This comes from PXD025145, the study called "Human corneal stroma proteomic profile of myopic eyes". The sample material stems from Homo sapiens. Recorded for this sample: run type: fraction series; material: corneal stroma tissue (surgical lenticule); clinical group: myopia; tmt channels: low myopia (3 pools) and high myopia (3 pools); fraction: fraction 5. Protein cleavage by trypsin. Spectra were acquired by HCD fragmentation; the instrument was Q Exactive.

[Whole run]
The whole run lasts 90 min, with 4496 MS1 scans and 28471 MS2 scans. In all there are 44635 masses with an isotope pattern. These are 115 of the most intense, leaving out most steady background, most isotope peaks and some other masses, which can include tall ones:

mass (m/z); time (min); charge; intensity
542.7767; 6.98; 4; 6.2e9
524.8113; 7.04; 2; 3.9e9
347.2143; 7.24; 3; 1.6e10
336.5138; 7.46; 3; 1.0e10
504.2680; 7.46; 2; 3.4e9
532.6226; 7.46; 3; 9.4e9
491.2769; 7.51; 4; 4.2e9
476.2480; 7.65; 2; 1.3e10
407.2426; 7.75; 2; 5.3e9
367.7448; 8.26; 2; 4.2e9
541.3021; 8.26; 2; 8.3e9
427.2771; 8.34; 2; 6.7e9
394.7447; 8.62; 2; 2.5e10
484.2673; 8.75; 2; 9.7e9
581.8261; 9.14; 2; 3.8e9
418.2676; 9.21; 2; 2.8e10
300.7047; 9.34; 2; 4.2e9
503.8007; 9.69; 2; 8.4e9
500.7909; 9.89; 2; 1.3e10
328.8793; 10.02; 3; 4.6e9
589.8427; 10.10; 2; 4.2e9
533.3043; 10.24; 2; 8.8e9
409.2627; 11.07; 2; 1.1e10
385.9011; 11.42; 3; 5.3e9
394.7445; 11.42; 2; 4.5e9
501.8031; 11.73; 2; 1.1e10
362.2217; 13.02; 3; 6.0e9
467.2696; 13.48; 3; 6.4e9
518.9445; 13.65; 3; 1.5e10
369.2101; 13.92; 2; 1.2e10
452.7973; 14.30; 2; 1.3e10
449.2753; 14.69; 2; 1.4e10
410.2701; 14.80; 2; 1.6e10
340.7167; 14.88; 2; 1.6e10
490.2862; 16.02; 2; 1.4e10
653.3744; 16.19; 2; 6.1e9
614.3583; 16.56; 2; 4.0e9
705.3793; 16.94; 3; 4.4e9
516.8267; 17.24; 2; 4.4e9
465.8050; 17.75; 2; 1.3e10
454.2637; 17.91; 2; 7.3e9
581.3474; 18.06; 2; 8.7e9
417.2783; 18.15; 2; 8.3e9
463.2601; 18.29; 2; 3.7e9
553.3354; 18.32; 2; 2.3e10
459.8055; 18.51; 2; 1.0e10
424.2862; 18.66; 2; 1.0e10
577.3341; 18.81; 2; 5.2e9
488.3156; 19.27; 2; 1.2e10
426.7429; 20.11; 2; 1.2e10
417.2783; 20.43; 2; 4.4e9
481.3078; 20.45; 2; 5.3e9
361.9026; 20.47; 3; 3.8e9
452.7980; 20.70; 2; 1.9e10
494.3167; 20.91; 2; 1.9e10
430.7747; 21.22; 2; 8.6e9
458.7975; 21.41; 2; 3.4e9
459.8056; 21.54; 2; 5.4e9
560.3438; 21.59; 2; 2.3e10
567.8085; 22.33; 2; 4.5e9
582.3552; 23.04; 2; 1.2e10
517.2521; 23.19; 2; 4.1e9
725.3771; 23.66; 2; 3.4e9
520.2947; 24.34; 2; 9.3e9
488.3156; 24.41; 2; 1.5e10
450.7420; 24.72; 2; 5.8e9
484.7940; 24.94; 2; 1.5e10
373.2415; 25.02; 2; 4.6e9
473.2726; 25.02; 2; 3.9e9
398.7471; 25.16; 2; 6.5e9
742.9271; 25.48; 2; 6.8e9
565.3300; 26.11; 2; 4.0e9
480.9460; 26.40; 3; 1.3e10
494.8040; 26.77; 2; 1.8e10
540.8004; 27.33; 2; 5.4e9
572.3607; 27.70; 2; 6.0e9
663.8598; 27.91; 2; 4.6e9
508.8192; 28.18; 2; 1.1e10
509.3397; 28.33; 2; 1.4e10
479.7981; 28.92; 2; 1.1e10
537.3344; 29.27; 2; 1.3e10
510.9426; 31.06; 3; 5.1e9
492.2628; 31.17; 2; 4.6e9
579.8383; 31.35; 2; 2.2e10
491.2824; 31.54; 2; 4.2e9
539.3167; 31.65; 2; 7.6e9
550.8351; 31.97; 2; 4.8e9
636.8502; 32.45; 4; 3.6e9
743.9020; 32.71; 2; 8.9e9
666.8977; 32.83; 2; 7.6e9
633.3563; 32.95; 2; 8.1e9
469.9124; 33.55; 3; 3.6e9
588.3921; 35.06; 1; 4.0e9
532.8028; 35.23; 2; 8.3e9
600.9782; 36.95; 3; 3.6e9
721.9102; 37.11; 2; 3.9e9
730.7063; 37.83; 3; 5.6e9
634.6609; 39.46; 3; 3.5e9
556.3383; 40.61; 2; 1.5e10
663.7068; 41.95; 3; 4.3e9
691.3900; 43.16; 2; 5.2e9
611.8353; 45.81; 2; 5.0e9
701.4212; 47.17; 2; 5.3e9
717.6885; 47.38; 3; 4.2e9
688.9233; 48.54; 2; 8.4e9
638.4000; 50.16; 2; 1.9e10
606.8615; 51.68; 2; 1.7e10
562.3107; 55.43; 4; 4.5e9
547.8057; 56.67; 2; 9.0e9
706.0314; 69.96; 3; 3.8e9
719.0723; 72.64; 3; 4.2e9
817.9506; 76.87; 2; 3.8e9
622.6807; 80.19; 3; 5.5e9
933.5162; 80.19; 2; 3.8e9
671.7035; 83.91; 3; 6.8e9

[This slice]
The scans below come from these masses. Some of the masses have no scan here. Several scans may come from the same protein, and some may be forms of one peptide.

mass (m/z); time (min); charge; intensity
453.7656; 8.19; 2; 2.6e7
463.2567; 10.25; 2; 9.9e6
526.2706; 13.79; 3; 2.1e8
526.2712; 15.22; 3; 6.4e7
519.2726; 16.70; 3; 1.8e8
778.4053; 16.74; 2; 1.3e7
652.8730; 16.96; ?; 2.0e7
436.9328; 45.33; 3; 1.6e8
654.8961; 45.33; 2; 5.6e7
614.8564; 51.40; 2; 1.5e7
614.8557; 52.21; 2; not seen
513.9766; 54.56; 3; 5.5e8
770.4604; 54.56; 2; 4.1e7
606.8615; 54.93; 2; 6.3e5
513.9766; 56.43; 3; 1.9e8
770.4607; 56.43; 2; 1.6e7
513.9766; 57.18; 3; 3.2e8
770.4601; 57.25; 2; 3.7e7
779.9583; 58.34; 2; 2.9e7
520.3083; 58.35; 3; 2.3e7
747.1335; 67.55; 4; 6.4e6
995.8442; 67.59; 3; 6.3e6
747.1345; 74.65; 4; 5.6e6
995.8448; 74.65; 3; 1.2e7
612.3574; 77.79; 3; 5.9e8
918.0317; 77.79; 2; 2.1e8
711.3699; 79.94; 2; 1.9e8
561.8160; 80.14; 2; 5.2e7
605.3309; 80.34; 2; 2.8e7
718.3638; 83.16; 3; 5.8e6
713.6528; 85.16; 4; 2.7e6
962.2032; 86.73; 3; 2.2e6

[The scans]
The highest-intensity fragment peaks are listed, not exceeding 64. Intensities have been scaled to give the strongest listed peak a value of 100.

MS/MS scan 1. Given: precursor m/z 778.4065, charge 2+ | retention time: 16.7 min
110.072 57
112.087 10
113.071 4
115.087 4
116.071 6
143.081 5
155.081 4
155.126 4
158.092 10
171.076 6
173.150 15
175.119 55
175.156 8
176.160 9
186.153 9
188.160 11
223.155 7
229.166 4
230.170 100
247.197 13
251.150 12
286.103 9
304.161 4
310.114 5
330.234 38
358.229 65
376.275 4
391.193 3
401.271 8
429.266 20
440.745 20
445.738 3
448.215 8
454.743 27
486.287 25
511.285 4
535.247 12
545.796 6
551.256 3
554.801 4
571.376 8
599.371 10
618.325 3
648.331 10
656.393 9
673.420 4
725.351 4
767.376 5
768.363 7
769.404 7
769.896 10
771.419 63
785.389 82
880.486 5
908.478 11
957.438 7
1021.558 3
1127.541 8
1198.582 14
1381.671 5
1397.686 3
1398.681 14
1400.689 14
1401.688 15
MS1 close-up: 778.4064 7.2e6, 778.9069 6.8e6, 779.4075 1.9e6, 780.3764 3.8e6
Peak annotations: 175.119 y1 +R, 304.161 y2 +E, 391.193 y3 +S, 448.215 y4 +G, 535.247 y5 +S, 648.331 y6 +L, 785.389 y7 +H, 957.438 y9 +GN(deam), 1127.541 y11 +GL, 1198.582 y12 +A, 358.229 b1 +(tmt)-Q, 429.266 b2 +A, 486.287 b3 +G, 599.371 b4 +L, 656.393 b5 +G, 771.419 b6 +N(deam), 908.478 b7 +H, 454.743 b7 2+, 1021.558 b8 +L, 511.285 b8 2+, 554.801 b9 2+ +S, 158.092 y1-NH3, 767.376 y7-H2O, 768.363 y7-NH3, 445.738 b7-H2O 2+, 545.796 b9-H2O 2+, 330.234 a1, 401.271 a2, 571.376 a4, 880.486 a7, 769.404 p-H2O 2+, 769.896 p-NH3 2+, 223.155 internal-HL-CO, 251.150 internal-HL, 310.114 internal-GN(deam)H, 110.072 imm. H, 112.087 imm. R-NH3, 230.170 whole tag
Candidate: (tmt)-QAGLGN(deam)HLSGSER [99%]
Source protein: Transforming growth factor-beta-induced protein ig-h3 (TGFBI, Q15582)

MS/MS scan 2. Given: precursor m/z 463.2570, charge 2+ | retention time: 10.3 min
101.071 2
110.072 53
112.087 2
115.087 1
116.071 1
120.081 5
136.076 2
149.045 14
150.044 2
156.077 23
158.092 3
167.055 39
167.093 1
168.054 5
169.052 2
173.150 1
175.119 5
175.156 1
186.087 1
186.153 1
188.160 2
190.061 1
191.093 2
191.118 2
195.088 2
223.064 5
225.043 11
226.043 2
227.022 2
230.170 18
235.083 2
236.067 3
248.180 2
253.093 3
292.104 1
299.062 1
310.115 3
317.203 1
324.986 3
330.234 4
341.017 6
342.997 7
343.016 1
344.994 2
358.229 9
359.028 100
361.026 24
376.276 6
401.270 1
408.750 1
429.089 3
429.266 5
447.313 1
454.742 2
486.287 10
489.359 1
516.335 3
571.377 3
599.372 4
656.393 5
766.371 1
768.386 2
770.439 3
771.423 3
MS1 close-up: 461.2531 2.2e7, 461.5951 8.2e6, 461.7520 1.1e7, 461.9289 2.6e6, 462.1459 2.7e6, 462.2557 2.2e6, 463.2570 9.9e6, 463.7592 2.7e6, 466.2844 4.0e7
Against scan 1, the neutral mass is about 630.30 Da lighter. Shared peaks include scan 1's b1, b2, b3, b4 and b5.
Peak annotations: 156.077 y1 +H, 358.229 b1 +(tmt)-Q, 429.266 b2 +A, 486.287 b3 +G, 599.372 b4 +L, 656.393 b5 +G, 770.439 b6 +N, 253.093 y2-NH3, 310.115 y3-NH3, 330.234 a1, 401.270 a2, 571.377 a4, 454.742 p-NH3 2+, 101.071 imm. Q, 110.072 imm. H, 230.170 whole tag
Candidate: (tmt)-QAGLGNH [98%]
Source protein: Transforming growth factor-beta-induced protein ig-h3 (TGFBI, Q15582)

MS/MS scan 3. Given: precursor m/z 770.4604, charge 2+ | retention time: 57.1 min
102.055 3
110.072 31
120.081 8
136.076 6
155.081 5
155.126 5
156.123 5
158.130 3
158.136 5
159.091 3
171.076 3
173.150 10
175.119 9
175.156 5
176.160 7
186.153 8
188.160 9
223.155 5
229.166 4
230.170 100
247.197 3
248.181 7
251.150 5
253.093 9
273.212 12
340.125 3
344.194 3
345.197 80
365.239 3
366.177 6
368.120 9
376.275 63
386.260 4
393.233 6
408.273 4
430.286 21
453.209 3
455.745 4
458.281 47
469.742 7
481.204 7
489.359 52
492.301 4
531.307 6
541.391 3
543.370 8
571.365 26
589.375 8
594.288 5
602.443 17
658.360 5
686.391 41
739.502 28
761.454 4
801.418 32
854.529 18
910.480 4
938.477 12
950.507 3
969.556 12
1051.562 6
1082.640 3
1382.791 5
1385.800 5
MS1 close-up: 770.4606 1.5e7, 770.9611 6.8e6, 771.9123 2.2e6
Peak annotations: 376.275 y1 +K(tmt), 489.359 y2 +L, 602.443 y3 +I, 739.502 y4 +H, 854.529 y5 +N(deam), 969.556 y6 +N(deam), 1082.640 y7 +L, 345.197 b1 +(tmt)-D, 458.281 b2 +L, 571.365 b3 +L, 686.391 b4 +N(deam), 801.418 b5 +N(deam), 938.477 b6 +H, 469.742 b6 2+, 1051.562 b7 +I, 430.286 a2, 543.370 a3, 910.480 a6, 761.454 p-H2O 2+, 223.155 internal-HI-CO, 251.150 internal-HI, 253.093 internal-N(deam)H, 366.177 internal-N(deam)HI, 368.120 internal-N(deam)N(deam)H, 481.204 internal-LN(deam)N(deam)H, 110.072 imm. H, 230.170 whole tag
Candidate: (tmt)-DLLN(deam)N(deam)HILK(tmt) [99%]
Source protein: Transforming growth factor-beta-induced protein ig-h3 (TGFBI, Q15582)

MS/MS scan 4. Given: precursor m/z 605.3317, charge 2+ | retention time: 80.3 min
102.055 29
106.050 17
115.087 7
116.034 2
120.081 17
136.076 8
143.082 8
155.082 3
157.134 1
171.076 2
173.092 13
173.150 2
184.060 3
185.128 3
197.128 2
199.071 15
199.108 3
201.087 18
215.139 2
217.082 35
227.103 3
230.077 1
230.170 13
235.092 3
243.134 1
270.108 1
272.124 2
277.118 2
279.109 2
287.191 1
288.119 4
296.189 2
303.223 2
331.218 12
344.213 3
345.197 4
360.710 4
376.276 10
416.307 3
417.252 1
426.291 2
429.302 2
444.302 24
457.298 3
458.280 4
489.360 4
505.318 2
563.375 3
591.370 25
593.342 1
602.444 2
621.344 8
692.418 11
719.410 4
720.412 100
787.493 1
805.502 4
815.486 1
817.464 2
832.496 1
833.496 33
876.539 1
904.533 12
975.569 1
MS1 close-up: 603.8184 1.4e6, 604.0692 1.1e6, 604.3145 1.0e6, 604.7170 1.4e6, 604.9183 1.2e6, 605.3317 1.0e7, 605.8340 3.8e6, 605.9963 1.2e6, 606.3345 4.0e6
Peak annotations: 106.050 y1 +S, 235.092 y2 +E, 331.218 b1 +(tmt)-T, 444.302 b2 +L, 591.370 b3 +F, 720.412 b4 +E, 833.496 b5 +L, 904.533 b6 +A, 975.569 b7 +A, 217.082 y2-H2O, 288.119 y3-H2O, 426.291 b2-H2O, 815.486 b5-H2O, 303.223 a1, 416.307 a2, 563.375 a3, 692.418 a4, 805.502 a5, 876.539 a6, 115.087 internal-AA-CO, 143.082 internal-AA, 157.134 internal-LA-CO, 173.092 internal-AE-CO, 185.128 internal-LA, 201.087 internal-AE, 215.139 internal-EL-CO, 243.134 internal-EL, 272.124 internal-AAE, 277.118 internal-FE, 102.055 imm. E, 120.081 imm. F, 230.170 whole tag
Candidate: (tmt)-TLFELAAES [99%]
Source protein: Transforming growth factor-beta-induced protein ig-h3 (TGFBI, Q15582)

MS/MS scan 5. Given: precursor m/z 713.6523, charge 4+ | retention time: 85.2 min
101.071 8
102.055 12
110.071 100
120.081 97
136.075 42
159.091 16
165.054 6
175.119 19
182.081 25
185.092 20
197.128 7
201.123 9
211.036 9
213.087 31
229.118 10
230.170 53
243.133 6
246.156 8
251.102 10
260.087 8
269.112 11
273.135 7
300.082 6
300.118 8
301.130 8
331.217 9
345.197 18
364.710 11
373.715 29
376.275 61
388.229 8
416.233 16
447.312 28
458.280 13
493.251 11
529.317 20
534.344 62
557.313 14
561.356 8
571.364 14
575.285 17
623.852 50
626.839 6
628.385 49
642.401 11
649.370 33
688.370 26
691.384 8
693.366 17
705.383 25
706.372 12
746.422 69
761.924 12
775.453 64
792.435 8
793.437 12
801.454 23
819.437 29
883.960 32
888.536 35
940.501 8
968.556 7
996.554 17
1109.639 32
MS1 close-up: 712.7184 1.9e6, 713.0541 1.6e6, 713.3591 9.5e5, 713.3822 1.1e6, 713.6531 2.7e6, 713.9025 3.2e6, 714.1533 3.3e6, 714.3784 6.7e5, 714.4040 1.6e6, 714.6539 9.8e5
Peak annotations: 376.275 y1 +K(tmt), 447.312 y2 +A, 534.344 y3 +S, 649.370 y4 +D, 746.422 y5 +P, 373.715 y5 2+, 345.197 b1 +(tmt)-D, 458.280 b2 +I, 571.364 b3 +L, 642.401 b4 +A, 996.554 b8, 1109.639 b9 +I, 623.852 b10 2+ +H, 705.383 b11 2+ +Y, 761.924 b12 2+ +I, 819.437 b13 2+ +D, 883.960 b14 2+ +E, 940.501 b15 2+ +L, 364.710 y5-H2O 2+, 968.556 a8, 185.092 internal-PD-CO, 201.123 internal-ID-CO, 213.087 internal-PD, 229.118 internal-ID, 243.133 internal-EL, 273.135 internal-HY-CO, 300.118 internal-PDS, 301.130 internal-HY, 102.055 imm. E, 110.071 imm. H, 136.075 imm. Y, 230.170 whole tag
Candidate: (tmt)-DILATN(-nh3)GVIHYIDELLIPDSAK(tmt) [70%]
Source protein: Transforming growth factor-beta-induced protein ig-h3 (TGFBI, Q15582), if the peptide is right

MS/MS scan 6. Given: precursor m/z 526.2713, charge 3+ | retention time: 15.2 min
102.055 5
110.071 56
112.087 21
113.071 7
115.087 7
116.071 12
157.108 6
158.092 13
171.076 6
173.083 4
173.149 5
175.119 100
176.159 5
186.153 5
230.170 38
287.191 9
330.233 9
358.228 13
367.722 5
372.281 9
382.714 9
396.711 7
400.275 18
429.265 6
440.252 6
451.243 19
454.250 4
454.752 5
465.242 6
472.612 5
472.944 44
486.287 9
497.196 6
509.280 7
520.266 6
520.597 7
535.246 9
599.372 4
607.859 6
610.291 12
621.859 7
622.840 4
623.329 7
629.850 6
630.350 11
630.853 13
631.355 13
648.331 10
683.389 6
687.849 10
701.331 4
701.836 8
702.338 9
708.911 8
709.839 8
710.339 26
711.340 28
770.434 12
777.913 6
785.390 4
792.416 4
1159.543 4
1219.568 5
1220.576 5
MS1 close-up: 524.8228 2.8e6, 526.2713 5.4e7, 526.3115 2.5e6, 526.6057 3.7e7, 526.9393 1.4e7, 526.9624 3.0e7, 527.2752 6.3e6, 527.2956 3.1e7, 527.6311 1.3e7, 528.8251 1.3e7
Peak annotations: -
Candidate: unknown

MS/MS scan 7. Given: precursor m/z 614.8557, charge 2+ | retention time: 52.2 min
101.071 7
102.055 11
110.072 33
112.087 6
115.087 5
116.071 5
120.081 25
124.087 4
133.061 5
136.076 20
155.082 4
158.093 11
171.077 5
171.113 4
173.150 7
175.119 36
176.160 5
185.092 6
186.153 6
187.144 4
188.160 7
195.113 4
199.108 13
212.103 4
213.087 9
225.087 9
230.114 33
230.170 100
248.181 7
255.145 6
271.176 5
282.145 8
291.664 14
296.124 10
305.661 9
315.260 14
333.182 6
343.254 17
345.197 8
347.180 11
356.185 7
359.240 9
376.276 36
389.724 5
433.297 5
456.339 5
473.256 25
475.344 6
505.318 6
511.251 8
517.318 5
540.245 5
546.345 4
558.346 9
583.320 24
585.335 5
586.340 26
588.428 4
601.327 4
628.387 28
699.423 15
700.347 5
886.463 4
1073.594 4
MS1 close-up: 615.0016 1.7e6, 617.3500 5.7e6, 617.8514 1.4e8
Peak annotations: 175.119 y1 +R, 359.240 y3 +AL, 601.327 y5 +P(ox)E, 886.463 y8 +LGD, 343.254 b1 +(tmt)-I, 456.339 b2 +L, 628.387 b4 +GD, 158.093 y1-NH3, 271.176 y2-NH3, 583.320 y5-H2O, 315.260 a1, 102.055 imm. E, 112.087 imm. R-NH3, 230.170 whole tag
Candidate: (tmt)-ILGDP(ox)EALR [50%]
Source protein: Transforming growth factor-beta-induced protein ig-h3 (TGFBI, Q15582), if the peptide is right

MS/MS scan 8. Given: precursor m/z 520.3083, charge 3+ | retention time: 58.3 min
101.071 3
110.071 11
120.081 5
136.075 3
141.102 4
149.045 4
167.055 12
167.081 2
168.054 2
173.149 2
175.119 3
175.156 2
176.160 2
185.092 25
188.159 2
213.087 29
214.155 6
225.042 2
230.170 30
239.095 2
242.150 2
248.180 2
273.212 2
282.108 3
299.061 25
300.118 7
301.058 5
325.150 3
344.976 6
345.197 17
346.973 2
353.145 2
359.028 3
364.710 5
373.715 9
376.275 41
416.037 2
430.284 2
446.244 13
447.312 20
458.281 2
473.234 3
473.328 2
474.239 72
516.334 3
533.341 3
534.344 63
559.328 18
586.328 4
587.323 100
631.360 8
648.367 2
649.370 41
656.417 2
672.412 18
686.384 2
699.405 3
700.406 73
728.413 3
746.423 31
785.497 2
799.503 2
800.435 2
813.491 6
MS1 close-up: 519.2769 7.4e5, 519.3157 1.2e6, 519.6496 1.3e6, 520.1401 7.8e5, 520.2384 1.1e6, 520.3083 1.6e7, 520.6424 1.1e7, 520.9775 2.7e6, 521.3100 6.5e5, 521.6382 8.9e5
Peak annotations: 376.275 y1 +K(tmt), 447.312 y2 +A, 534.344 y3 +S, 649.370 y4 +D, 746.423 y5 +P, 373.715 y5 2+, 345.197 b1 +(tmt)-D, 474.239 b2 +E, 587.323 b3 +L, 700.406 b4 +L, 813.491 b5 +I, 430.284 y2-NH3, 516.334 y3-H2O, 631.360 y4-H2O, 728.413 y5-H2O, 364.710 y5-H2O 2+, 446.244 a2, 559.328 a3, 672.412 a4, 785.497 a5, 185.092 internal-PD-CO, 213.087 internal-PD, 282.108 internal-PDS-H2O, 300.118 internal-PDS, 230.170 whole tag
Candidate: (tmt)-DELLIPDSAK(tmt) [99%]
Source protein: Transforming growth factor-beta-induced protein ig-h3 (TGFBI, Q15582)

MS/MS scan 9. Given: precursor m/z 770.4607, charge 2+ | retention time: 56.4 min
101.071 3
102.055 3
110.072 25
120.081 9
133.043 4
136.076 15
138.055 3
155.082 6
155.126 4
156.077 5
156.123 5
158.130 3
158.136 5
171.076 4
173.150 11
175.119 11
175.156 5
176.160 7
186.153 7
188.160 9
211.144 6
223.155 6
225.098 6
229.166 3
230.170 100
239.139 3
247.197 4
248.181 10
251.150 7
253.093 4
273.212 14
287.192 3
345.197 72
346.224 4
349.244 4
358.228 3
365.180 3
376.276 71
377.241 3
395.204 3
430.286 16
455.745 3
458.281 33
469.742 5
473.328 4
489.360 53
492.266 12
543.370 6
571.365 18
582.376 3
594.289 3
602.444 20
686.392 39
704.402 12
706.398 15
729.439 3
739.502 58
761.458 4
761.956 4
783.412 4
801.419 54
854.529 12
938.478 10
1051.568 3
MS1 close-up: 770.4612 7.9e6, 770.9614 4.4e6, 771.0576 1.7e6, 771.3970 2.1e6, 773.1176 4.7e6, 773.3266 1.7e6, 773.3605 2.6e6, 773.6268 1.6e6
Same precursor as scan 3. The peaks in common include that scan's b6, b6 2+, b7, y1, y2, y3, y4 and y5.
Peak annotations: 376.276 y1 +K(tmt), 489.360 y2 +L, 602.444 y3 +I, 739.502 y4 +H, 854.529 y5 +N(deam), 345.197 b1 +(tmt)-D, 458.281 b2 +L, 571.365 b3 +L, 686.392 b4 +N(deam), 801.419 b5 +N(deam), 938.478 b6 +H, 469.742 b6 2+, 1051.568 b7 +I, 783.412 b5-H2O, 430.286 a2, 543.370 a3, 761.458 p-H2O 2+, 223.155 internal-HI-CO, 225.098 internal-N(deam)H-CO, 251.150 internal-HI, 253.093 internal-N(deam)H, 110.072 imm. H, 230.170 whole tag, 761.956 p-H2O 2+ isotope
Candidate: (tmt)-DLLN(deam)N(deam)HILK(tmt) [99%]
Source protein: Transforming growth factor-beta-induced protein ig-h3 (TGFBI, Q15582)

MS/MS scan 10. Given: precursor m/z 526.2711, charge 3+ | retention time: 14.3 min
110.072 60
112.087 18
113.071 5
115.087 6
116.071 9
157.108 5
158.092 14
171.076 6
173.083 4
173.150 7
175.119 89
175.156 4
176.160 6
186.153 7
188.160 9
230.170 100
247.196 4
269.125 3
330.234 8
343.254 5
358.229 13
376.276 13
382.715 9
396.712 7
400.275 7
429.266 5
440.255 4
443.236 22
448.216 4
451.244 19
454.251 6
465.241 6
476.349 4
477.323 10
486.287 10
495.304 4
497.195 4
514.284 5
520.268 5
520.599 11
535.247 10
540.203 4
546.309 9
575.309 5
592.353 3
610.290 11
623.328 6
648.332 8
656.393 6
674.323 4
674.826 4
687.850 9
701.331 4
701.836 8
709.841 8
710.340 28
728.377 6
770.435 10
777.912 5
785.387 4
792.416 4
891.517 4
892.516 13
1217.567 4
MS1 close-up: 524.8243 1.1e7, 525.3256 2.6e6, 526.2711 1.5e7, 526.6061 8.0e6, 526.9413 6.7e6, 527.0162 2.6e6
Peak annotations: -
Candidate: unidentified

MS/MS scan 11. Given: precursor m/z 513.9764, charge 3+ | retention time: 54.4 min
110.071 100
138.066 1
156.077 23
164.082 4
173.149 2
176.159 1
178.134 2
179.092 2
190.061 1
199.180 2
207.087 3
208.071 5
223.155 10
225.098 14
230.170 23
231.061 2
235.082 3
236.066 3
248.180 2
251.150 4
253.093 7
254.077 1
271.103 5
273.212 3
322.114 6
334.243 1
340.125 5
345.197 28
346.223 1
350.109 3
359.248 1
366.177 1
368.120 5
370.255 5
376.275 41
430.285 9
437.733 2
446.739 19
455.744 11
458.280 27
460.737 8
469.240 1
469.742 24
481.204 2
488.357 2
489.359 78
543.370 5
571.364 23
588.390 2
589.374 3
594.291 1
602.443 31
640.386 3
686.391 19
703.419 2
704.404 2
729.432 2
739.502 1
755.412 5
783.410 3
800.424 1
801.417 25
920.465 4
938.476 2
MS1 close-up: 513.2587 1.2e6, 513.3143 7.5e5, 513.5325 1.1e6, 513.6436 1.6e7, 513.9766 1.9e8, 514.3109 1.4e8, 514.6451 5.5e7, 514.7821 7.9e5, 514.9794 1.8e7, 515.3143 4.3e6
Same neutral mass as scan 9, at another charge, but 2 min earlier. Recurring here: scan 9's b4, b5, b6, b6 2+, y1, y2, y3 and y4.
Peak annotations: 376.275 y1 +K(tmt), 489.359 y2 +L, 602.443 y3 +I, 739.502 y4 +H, 370.255 y4 2+, 345.197 b1 +(tmt)-D, 458.280 b2 +L, 571.364 b3 +L, 686.391 b4 +N(deam), 801.417 b5 +N(deam), 938.476 b6 +H, 469.742 b6 2+, 359.248 y1-NH3, 783.410 b5-H2O, 920.465 b6-H2O, 460.737 b6-H2O 2+, 430.285 a2, 543.370 a3, 223.155 internal-HI-CO, 225.098 internal-N(deam)H-CO, 231.061 internal-N(deam)N(deam), 251.150 internal-HI, 253.093 internal-N(deam)H, 366.177 internal-N(deam)HI, 368.120 internal-N(deam)N(deam)H, 481.204 internal-LN(deam)N(deam)H, 110.071 imm. H, 230.170 whole tag
Candidate: (tmt)-DLLN(deam)N(deam)HILK(tmt) [99%]
Source protein: Transforming growth factor-beta-induced protein ig-h3 (TGFBI, Q15582)

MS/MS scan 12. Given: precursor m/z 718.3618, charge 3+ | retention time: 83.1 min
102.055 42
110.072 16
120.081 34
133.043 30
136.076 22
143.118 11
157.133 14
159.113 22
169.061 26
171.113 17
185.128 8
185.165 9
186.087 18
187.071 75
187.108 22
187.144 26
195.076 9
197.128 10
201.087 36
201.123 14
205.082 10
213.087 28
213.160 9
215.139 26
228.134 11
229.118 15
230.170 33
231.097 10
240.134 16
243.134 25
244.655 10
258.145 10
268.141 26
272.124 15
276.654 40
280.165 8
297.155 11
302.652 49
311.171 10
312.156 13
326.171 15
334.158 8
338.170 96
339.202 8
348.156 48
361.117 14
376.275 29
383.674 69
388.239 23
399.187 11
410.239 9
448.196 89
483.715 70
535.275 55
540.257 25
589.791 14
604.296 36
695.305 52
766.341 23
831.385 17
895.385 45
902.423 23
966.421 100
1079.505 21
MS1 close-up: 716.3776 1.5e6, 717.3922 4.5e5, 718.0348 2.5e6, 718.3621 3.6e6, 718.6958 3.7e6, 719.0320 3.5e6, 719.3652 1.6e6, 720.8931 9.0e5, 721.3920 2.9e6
Peak annotations: 205.082 y2 +EG, 388.239 b2 +(tmt)-SA, 535.275 b3 +M(ox), 695.305 b4 +C(cam), 766.341 b5 +A, 895.385 b6 +E, 966.421 b7 +A, 1079.505 b8 +I, 187.071 y2-H2O, 831.385 b6-CH4SO, 902.423 b7-CH4SO, 228.134 internal-VAG, 240.134 internal-GLS-H2O, 258.145 internal-GLS, 272.124 internal-AEA, 361.117 internal-C(cam)AE, 102.055 imm. E, 133.043 imm. C(cam), 230.170 whole tag
Candidate: (tmt)-SAM(ox)C(cam)AEAIVAGLSVETLEG [90%]
Source protein: Transforming growth factor-beta-induced protein ig-h3 (TGFBI, Q15582)

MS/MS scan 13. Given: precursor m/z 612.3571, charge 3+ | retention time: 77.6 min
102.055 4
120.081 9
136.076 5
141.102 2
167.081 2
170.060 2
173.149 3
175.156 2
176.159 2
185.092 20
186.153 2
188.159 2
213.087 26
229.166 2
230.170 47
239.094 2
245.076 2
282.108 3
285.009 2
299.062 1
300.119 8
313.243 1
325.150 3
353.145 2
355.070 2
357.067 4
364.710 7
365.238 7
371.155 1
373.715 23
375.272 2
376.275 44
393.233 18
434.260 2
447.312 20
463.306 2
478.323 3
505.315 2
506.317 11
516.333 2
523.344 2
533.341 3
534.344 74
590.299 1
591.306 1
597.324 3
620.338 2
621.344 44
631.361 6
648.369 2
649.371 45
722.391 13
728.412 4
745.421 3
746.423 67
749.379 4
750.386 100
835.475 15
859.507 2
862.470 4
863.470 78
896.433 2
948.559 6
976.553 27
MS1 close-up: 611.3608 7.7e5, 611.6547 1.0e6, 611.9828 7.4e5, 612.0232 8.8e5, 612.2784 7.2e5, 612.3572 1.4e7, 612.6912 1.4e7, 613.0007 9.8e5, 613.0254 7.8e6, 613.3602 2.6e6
Against scan 8, this peptide measures about 276.15 Da heavier. The peaks in common include scan 8's y1, y2, y3, y4, y5 and y5 2+. Shifted by that mass: scan 8's b1 to 621.344 (b3 here), b2 to 750.386 (b4 here), b3 to 863.470 (b5 here), b4 to 976.553 (b6 here).
Peak annotations: 376.275 y1 +K(tmt), 447.312 y2 +A, 534.344 y3 +S, 649.371 y4 +D, 746.423 y5 +P, 373.715 y5 2+, 859.507 y6 +I, 393.233 b1 +(tmt)-Y, 506.317 b2 +I, 621.344 b3 +D, 750.386 b4 +E, 863.470 b5 +L, 976.553 b6 +L, 516.333 y3-H2O, 631.361 y4-H2O, 728.412 y5-H2O, 364.710 y5-H2O 2+, 365.238 a1, 478.323 a2, 722.391 a4, 835.475 a5, 948.559 a6, 185.092 internal-PD-CO, 213.087 internal-PD, 245.076 internal-DE, 282.108 internal-PDS-H2O, 300.119 internal-PDS, 371.155 internal-PDSA, 102.055 imm. E, 136.076 imm. Y, 230.170 whole tag
Candidate: (tmt)-YIDELLIPDSAK(tmt) [99%]
Source protein: Transforming growth factor-beta-induced protein ig-h3 (TGFBI, Q15582)

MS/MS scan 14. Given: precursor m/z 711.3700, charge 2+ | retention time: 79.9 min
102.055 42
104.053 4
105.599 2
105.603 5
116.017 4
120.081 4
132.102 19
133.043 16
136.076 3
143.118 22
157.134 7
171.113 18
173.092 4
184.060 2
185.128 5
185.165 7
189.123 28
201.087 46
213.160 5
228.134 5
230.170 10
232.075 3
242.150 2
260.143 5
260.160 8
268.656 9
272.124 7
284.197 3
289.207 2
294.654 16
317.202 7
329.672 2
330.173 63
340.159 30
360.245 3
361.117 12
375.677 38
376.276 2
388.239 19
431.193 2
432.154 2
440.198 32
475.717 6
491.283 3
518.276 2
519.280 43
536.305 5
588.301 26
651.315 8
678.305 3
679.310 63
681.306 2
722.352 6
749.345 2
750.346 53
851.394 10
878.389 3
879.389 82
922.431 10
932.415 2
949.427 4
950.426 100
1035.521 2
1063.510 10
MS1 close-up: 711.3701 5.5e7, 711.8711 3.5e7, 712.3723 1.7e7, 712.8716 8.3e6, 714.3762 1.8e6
Peak annotations: 132.102 y1 +L, 189.123 y2 +G, 260.160 y3 +A, 317.202 b1 +(tmt)-S, 388.239 b2 +A, 519.280 b3 +M, 679.310 b4 +C(cam), 750.346 b5 +A, 879.389 b6 +E, 950.426 b7 +A, 1063.510 b8 +I, 171.113 y2-H2O, 242.150 y3-H2O, 932.415 b7-H2O, 289.207 a1, 360.245 a2, 491.283 a3, 651.315 a4, 722.352 a5, 851.394 a6, 922.431 a7, 1035.521 a8, 157.134 internal-AI-CO, 173.092 internal-AE-CO, 185.128 internal-AI, 185.165 internal-IV-CO, 201.087 internal-AE, 213.160 internal-IV, 228.134 internal-VAG, 232.075 internal-C(cam)A, 272.124 internal-AEA, 284.197 internal-AIV, 361.117 internal-C(cam)AE, 432.154 internal-C(cam)AEA, 102.055 imm. E, 104.053 imm. M, 133.043 imm. C(cam), 230.170 whole tag
Candidate: (tmt)-SAMC(cam)AEAIVAGL [99%]
Source protein: Transforming growth factor-beta-induced protein ig-h3 (TGFBI, Q15582)

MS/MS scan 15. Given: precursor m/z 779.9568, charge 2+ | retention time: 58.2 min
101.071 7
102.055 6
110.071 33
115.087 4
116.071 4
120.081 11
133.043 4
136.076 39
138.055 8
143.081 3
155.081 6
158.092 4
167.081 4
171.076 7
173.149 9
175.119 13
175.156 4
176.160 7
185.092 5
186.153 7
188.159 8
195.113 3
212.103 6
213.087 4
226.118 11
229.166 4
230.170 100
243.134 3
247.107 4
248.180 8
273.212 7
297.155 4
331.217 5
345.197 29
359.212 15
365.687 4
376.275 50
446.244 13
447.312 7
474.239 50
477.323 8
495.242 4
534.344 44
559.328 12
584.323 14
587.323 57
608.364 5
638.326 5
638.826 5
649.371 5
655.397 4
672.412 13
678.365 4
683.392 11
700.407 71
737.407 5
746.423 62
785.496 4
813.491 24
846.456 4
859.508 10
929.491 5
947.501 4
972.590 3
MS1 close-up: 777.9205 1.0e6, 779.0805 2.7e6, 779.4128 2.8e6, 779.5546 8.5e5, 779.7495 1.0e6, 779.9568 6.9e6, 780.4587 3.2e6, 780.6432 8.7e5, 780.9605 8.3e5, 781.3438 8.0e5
The same neutral mass as scan 8, in a different charge state and at about the same time. Recurring here: scan 8's b3, b4, b5, y1, y2, y3, y4 and y5.
Peak annotations: 376.275 y1 +K(tmt), 447.312 y2 +A, 534.344 y3 +S, 649.371 y4 +D, 746.423 y5 +P, 859.508 y6 +I, 972.590 y7 +L, 345.197 b1 +(tmt)-D, 474.239 b2 +E, 587.323 b3 +L, 700.407 b4 +L, 813.491 b5 +I, 446.244 a2, 559.328 a3, 672.412 a4, 785.496 a5, 185.092 internal-PD-CO, 213.087 internal-PD, 243.134 internal-EL, 102.055 imm. E, 230.170 whole tag
Candidate: (tmt)-DELLIPDSAK(tmt) [99%]
Source protein: Transforming growth factor-beta-induced protein ig-h3 (TGFBI, Q15582)

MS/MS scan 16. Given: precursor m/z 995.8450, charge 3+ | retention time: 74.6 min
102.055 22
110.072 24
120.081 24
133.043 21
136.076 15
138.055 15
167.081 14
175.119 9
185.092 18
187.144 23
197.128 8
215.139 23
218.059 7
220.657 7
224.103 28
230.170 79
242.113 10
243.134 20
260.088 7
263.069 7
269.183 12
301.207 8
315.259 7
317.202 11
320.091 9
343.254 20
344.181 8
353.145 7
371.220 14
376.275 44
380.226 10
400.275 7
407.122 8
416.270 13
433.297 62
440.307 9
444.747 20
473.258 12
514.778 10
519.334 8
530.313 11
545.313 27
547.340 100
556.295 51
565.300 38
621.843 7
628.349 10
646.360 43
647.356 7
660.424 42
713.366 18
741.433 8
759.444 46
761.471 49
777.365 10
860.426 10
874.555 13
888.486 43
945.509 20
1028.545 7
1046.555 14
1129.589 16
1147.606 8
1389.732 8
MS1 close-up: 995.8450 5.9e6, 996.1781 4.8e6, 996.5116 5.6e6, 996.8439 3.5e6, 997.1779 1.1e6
Peak annotations: 376.275 y1 +K(tmt), 433.297 y2 +G, 547.340 y3 +N, 660.424 y4 +I, 761.471 y5 +T, 874.555 y6 +L, 317.202 b1 +(tmt)-S, 416.270 b2 +V, 545.313 b3 +E, 646.360 b4 +T, 759.444 b5 +L, 888.486 b6 +E, 945.509 b7 +G, 1046.555 b8 +T, 1147.606 b9 +T, 1389.732 b11 +LE, 530.313 y3-NH3, 628.349 b4-H2O, 741.433 b5-H2O, 1028.545 b8-H2O, 1129.589 b9-H2O, 187.144 internal-TL-CO, 197.128 internal-TL-H2O, 215.139 internal-TL, 218.059 internal-GC(cam), 243.134 internal-LE, 260.088 internal-SGD, 263.069 internal-DM(ox), 320.091 internal-GDM(ox), 344.181 internal-ETL, 407.122 internal-SGDM(ox), 102.055 imm. E, 133.043 imm. C(cam), 230.170 whole tag
Candidate: (tmt)-SVETLEGTTLEVGC(cam)SGDM(ox)LTINGK(tmt) [99%]
Source protein: Transforming growth factor-beta-induced protein ig-h3 (TGFBI, Q15582)

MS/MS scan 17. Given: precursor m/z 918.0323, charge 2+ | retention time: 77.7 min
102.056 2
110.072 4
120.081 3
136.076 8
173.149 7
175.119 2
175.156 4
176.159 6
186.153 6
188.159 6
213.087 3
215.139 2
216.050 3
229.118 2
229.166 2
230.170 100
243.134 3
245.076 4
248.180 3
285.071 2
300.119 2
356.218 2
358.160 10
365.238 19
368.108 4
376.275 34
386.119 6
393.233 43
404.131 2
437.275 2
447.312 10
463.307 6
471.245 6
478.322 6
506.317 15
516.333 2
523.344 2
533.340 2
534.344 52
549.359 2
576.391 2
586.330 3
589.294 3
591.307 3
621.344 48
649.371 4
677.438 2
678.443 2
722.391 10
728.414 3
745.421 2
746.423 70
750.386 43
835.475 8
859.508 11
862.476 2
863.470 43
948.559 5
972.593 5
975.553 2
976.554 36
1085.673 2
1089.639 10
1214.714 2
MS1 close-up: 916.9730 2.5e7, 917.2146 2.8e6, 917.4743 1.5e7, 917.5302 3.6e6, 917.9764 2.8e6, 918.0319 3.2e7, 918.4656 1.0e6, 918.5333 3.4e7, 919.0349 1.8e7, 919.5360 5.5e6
Same neutral mass as scan 13, at another charge and at about the same time. Recurring here: scan 13's b5, b6, y1, y2, y3, y4, y5 and y6.
Peak annotations: 376.275 y1 +K(tmt), 447.312 y2 +A, 534.344 y3 +S, 649.371 y4 +D, 746.423 y5 +P, 859.508 y6 +I, 972.593 y7 +L, 1085.673 y8 +L, 1214.714 y9 +E, 393.233 b1 +(tmt)-Y, 506.317 b2 +I, 621.344 b3 +D, 750.386 b4 +E, 863.470 b5 +L, 976.554 b6 +L, 1089.639 b7 +I, 516.333 y3-H2O, 728.414 y5-H2O, 365.238 a1, 478.322 a2, 722.391 a4, 835.475 a5, 948.559 a6, 213.087 internal-PD, 215.139 internal-EL-CO, 229.118 internal-ID, 243.134 internal-EL, 245.076 internal-DE, 300.119 internal-PDS, 356.218 internal-ELL, 358.160 internal-IDE, 471.245 internal-IDEL, 102.056 imm. E, 136.076 imm. Y, 230.170 whole tag
Candidate: (tmt)-YIDELLIPDSAK(tmt) [99%]
Source protein: Transforming growth factor-beta-induced protein ig-h3 (TGFBI, Q15582)

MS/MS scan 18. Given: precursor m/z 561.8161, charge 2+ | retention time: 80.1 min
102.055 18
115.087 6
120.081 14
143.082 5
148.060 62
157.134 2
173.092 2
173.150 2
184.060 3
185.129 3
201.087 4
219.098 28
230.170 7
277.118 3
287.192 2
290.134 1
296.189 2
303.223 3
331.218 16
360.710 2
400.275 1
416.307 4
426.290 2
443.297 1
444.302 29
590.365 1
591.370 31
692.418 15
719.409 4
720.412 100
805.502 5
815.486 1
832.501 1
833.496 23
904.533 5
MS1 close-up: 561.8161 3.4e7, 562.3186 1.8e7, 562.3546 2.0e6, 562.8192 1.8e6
Against scan 4, this peptide measures about 87.03 Da lighter. Recurring here: scan 4's b1, b2, b3, b4, b5 and b6. Moved by the same mass: that scan's y2 to 148.060 (y1 here).
Peak annotations: 148.060 y1 +E, 219.098 y2 +A, 290.134 y3 +A, 331.218 b1 +(tmt)-T, 444.302 b2 +L, 591.370 b3 +F, 720.412 b4 +E, 833.496 b5 +L, 904.533 b6 +A, 201.087 y2-H2O, 426.290 b2-H2O, 815.486 b5-H2O, 303.223 a1, 416.307 a2, 692.418 a4, 805.502 a5, 115.087 internal-AA-CO, 143.082 internal-AA, 157.134 internal-LA-CO, 185.129 internal-LA, 277.118 internal-FE, 102.055 imm. E, 120.081 imm. F, 230.170 whole tag
Candidate: (tmt)-TLFELAAE [99%]
Source protein: Transforming growth factor-beta-induced protein ig-h3 (TGFBI, Q15582)

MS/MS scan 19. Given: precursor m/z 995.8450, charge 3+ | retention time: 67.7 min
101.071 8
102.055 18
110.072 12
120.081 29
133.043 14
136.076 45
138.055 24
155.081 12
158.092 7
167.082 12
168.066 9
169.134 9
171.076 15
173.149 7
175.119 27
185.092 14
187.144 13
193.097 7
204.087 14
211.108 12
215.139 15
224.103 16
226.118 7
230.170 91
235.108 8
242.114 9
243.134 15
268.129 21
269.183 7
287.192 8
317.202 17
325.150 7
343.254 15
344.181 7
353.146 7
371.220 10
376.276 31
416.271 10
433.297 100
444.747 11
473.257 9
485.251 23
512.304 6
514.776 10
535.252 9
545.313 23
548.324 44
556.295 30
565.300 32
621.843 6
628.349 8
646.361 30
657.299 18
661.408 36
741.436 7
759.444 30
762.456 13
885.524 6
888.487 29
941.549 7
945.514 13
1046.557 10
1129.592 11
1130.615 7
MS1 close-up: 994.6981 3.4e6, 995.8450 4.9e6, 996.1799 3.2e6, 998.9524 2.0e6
Same precursor as scan 16, but 7 min earlier. Shared peaks include that scan's b3, b4, b5, b6, b7, b8, y1 and y2.
Peak annotations: 376.276 y1 +K(tmt), 433.297 y2 +G, 317.202 b1 +(tmt)-S, 416.271 b2 +V, 545.313 b3 +E, 646.361 b4 +T, 759.444 b5 +L, 888.487 b6 +E, 945.514 b7 +G, 1046.557 b8 +T, 628.349 b4-H2O, 741.436 b5-H2O, 1129.592 b9-H2O, 344.181 internal-ETL, 102.055 imm. E, 133.043 imm. C(cam), 230.170 whole tag
Candidate: (tmt)-SVETLEGTTLEVGC(cam)SGDM(ox)LTINGK(tmt) [90%]
Source protein: Transforming growth factor-beta-induced protein ig-h3 (TGFBI, Q15582)

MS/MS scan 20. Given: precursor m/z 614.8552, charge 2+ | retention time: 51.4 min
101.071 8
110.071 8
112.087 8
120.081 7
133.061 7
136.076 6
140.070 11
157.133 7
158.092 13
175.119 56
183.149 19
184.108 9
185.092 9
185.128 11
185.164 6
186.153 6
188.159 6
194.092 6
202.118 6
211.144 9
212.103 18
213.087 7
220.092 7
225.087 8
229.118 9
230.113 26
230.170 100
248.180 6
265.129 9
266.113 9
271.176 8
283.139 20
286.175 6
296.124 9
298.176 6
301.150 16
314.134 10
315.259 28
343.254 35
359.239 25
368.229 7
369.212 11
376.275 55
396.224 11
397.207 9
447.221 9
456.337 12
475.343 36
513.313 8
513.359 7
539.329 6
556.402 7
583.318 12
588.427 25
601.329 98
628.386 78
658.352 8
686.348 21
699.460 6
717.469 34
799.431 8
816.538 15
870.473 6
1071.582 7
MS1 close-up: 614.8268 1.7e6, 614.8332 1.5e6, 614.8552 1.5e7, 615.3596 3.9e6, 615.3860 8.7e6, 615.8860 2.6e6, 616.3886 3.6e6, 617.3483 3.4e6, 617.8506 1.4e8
Peak annotations: 175.119 y1 +R, 359.239 y3 +AL, 601.329 y5 +P(ox)E, 343.254 b1 +(tmt)-I, 456.337 b2 +L, 513.359 b3 +G, 628.386 b4 +D, 870.473 b6 +P(ox)E, 158.092 y1-NH3, 271.176 y2-NH3, 583.318 y5-H2O, 315.259 a1, 296.124 internal-P(ox)EA-H2O, 314.134 internal-P(ox)EA, 112.087 imm. R-NH3, 230.170 whole tag
Candidate: (tmt)-ILGDP(ox)EALR [40%]
Source protein: Transforming growth factor-beta-induced protein ig-h3 (TGFBI, Q15582), if the peptide is right

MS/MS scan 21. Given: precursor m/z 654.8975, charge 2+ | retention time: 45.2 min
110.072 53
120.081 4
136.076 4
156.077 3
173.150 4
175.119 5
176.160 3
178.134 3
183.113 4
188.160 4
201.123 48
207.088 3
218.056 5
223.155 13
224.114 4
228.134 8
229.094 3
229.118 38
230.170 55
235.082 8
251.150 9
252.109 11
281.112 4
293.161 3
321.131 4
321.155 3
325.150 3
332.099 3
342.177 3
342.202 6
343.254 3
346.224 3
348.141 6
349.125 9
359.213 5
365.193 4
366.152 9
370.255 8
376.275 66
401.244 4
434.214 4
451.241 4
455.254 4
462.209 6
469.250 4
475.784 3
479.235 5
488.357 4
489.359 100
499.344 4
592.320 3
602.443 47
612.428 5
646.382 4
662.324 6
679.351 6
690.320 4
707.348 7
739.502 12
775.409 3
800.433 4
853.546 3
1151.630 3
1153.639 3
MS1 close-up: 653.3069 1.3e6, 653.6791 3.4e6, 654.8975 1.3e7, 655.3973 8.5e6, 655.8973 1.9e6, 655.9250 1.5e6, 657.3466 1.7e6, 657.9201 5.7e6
Relative to scan 3, the neutral mass is about 231.13 Da lighter. Recurring here: scan 3's y1, y2, y3 and y4. Moved by the same mass: scan 3's b6 to 707.348.
Peak annotations: 376.275 y1 +K(tmt), 489.359 y2 +L, 602.443 y3 +I, 739.502 y4 +H, 370.255 y4 2+, 853.546 y5 +N, 229.118 b2 +DL, 342.202 b3 +L, 707.348 b6 +NNH, 475.784 y6-NH3 2+, 690.320 b6-NH3, 201.123 a2, 679.351 a6, 646.382 p-NH3 2+, 223.155 internal-HI-CO, 224.114 internal-NH-CO, 228.134 internal-LN, 229.094 internal-NN, 251.150 internal-HI, 252.109 internal-NH, 342.177 internal-LNN, 365.193 internal-NHI, 366.152 internal-NNH, 479.235 internal-LNNH, 110.072 imm. H, 230.170 whole tag
Candidate: DLLNNHILK(tmt) [99%]
Source protein: Transforming growth factor-beta-induced protein ig-h3 (TGFBI, Q15582)

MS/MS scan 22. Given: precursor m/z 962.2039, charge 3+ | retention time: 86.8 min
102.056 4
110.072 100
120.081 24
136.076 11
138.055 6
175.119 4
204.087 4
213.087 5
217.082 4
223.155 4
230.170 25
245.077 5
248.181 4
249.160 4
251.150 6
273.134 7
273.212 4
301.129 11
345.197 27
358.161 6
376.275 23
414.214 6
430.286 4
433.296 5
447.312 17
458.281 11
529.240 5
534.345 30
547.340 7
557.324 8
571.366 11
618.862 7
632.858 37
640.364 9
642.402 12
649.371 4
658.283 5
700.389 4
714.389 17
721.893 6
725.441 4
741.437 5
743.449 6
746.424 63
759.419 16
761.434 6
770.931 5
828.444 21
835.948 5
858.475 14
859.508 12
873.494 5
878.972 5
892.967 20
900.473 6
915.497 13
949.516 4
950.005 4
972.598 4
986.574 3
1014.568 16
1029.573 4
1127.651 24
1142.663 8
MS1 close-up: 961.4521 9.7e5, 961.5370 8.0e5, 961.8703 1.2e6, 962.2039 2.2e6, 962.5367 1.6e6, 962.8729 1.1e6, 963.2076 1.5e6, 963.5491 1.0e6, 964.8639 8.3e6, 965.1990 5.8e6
Peak annotations: -
Candidate: not identified

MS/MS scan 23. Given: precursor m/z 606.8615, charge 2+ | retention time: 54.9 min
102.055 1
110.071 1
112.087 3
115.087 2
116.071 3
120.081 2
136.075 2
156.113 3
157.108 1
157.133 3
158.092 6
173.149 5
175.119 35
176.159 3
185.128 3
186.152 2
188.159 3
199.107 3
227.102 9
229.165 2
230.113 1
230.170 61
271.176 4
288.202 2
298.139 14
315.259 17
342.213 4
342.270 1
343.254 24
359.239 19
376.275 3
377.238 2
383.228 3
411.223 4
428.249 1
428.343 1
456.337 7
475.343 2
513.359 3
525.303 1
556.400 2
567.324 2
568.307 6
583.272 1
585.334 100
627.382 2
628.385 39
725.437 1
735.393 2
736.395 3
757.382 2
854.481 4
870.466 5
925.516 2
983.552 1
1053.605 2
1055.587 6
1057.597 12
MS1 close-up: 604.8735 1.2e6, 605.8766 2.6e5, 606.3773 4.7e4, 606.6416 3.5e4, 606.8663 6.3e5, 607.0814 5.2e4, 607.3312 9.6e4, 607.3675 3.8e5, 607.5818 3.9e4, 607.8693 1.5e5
Peak annotations: 175.119 y1 +R, 288.202 y2 +L, 359.239 y3 +A, 585.334 y5 +PE, 757.382 y7 +GD, 870.466 y8 +L, 343.254 b1 +(tmt)-I, 456.337 b2 +L, 513.359 b3 +G, 628.385 b4 +D, 725.437 b5 +P, 854.481 b6 +E, 925.516 b7 +A, 157.108 y1-H2O, 158.092 y1-NH3, 271.176 y2-NH3, 342.213 y3-NH3, 567.324 y5-H2O, 568.307 y5-NH3, 315.259 a1, 428.343 a2, 157.133 internal-AL-CO, 185.128 internal-AL, 199.107 internal-PE-CO, 227.102 internal-PE, 298.139 internal-PEA, 411.223 internal-PEAL, 102.055 imm. E, 112.087 imm. R-NH3, 230.170 whole tag
Candidate: (tmt)-ILGDPEALR [99%]
Source protein: Transforming growth factor-beta-induced protein ig-h3 (TGFBI, Q15582)

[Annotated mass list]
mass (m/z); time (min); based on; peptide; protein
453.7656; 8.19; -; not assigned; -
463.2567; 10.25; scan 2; (tmt)-QAGLGNH; TGFBI
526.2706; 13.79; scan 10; not assigned; -
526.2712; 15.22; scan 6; not assigned; -
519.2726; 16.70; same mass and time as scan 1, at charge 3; (tmt)-QAGLGN(deam)HLSGSER; TGFBI
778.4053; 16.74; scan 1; (tmt)-QAGLGN(deam)HLSGSER; TGFBI
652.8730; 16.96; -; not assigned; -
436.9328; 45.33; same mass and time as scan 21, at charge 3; DLLNNHILK(tmt); TGFBI
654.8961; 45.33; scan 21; DLLNNHILK(tmt); TGFBI
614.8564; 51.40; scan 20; (tmt)-ILGDP(ox)EALR (only a guess); TGFBI, if the peptide is right
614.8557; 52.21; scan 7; (tmt)-ILGDP(ox)EALR (only a guess); TGFBI, if the peptide is right
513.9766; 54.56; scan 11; (tmt)-DLLN(deam)N(deam)HILK(tmt); TGFBI
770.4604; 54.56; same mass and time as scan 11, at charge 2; (tmt)-DLLN(deam)N(deam)HILK(tmt); TGFBI
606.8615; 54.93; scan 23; (tmt)-ILGDPEALR; TGFBI
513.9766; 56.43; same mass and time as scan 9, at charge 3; (tmt)-DLLN(deam)N(deam)HILK(tmt); TGFBI
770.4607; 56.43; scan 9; (tmt)-DLLN(deam)N(deam)HILK(tmt); TGFBI
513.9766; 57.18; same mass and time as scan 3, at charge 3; (tmt)-DLLN(deam)N(deam)HILK(tmt); TGFBI
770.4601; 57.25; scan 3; (tmt)-DLLN(deam)N(deam)HILK(tmt); TGFBI
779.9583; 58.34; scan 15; (tmt)-DELLIPDSAK(tmt); TGFBI
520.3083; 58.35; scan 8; (tmt)-DELLIPDSAK(tmt); TGFBI
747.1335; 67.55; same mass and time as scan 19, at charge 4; (tmt)-SVETLEGTTLEVGC(cam)SGDM(ox)LTINGK(tmt); TGFBI
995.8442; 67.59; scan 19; (tmt)-SVETLEGTTLEVGC(cam)SGDM(ox)LTINGK(tmt); TGFBI
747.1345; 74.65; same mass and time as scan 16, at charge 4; (tmt)-SVETLEGTTLEVGC(cam)SGDM(ox)LTINGK(tmt); TGFBI
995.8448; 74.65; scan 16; (tmt)-SVETLEGTTLEVGC(cam)SGDM(ox)LTINGK(tmt); TGFBI
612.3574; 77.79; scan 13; (tmt)-YIDELLIPDSAK(tmt); TGFBI
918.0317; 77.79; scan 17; (tmt)-YIDELLIPDSAK(tmt); TGFBI
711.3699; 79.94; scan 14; (tmt)-SAMC(cam)AEAIVAGL; TGFBI
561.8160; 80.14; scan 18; (tmt)-TLFELAAE; TGFBI
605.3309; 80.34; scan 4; (tmt)-TLFELAAES; TGFBI
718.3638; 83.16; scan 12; (tmt)-SAM(ox)C(cam)AEAIVAGLSVETLEG; TGFBI
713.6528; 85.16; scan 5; (tmt)-DILATN(-nh3)GVIHYIDELLIPDSAK(tmt) (uncertain); TGFBI, if the peptide is right
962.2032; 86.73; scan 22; not assigned; -

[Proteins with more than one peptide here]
- Scans 1, 2, 3, 4, 8, 9, 11, 12, 13, 14, 15, 16, 17, 18, 19, 21 and 23: 11 peptides of Transforming growth factor-beta-induced protein ig-h3 (TGFBI, Q15582). These scans cover residues 296-349, 366-386 and 397-409 of its 683 residues. Scans 5, 7 and 20 may belong here too.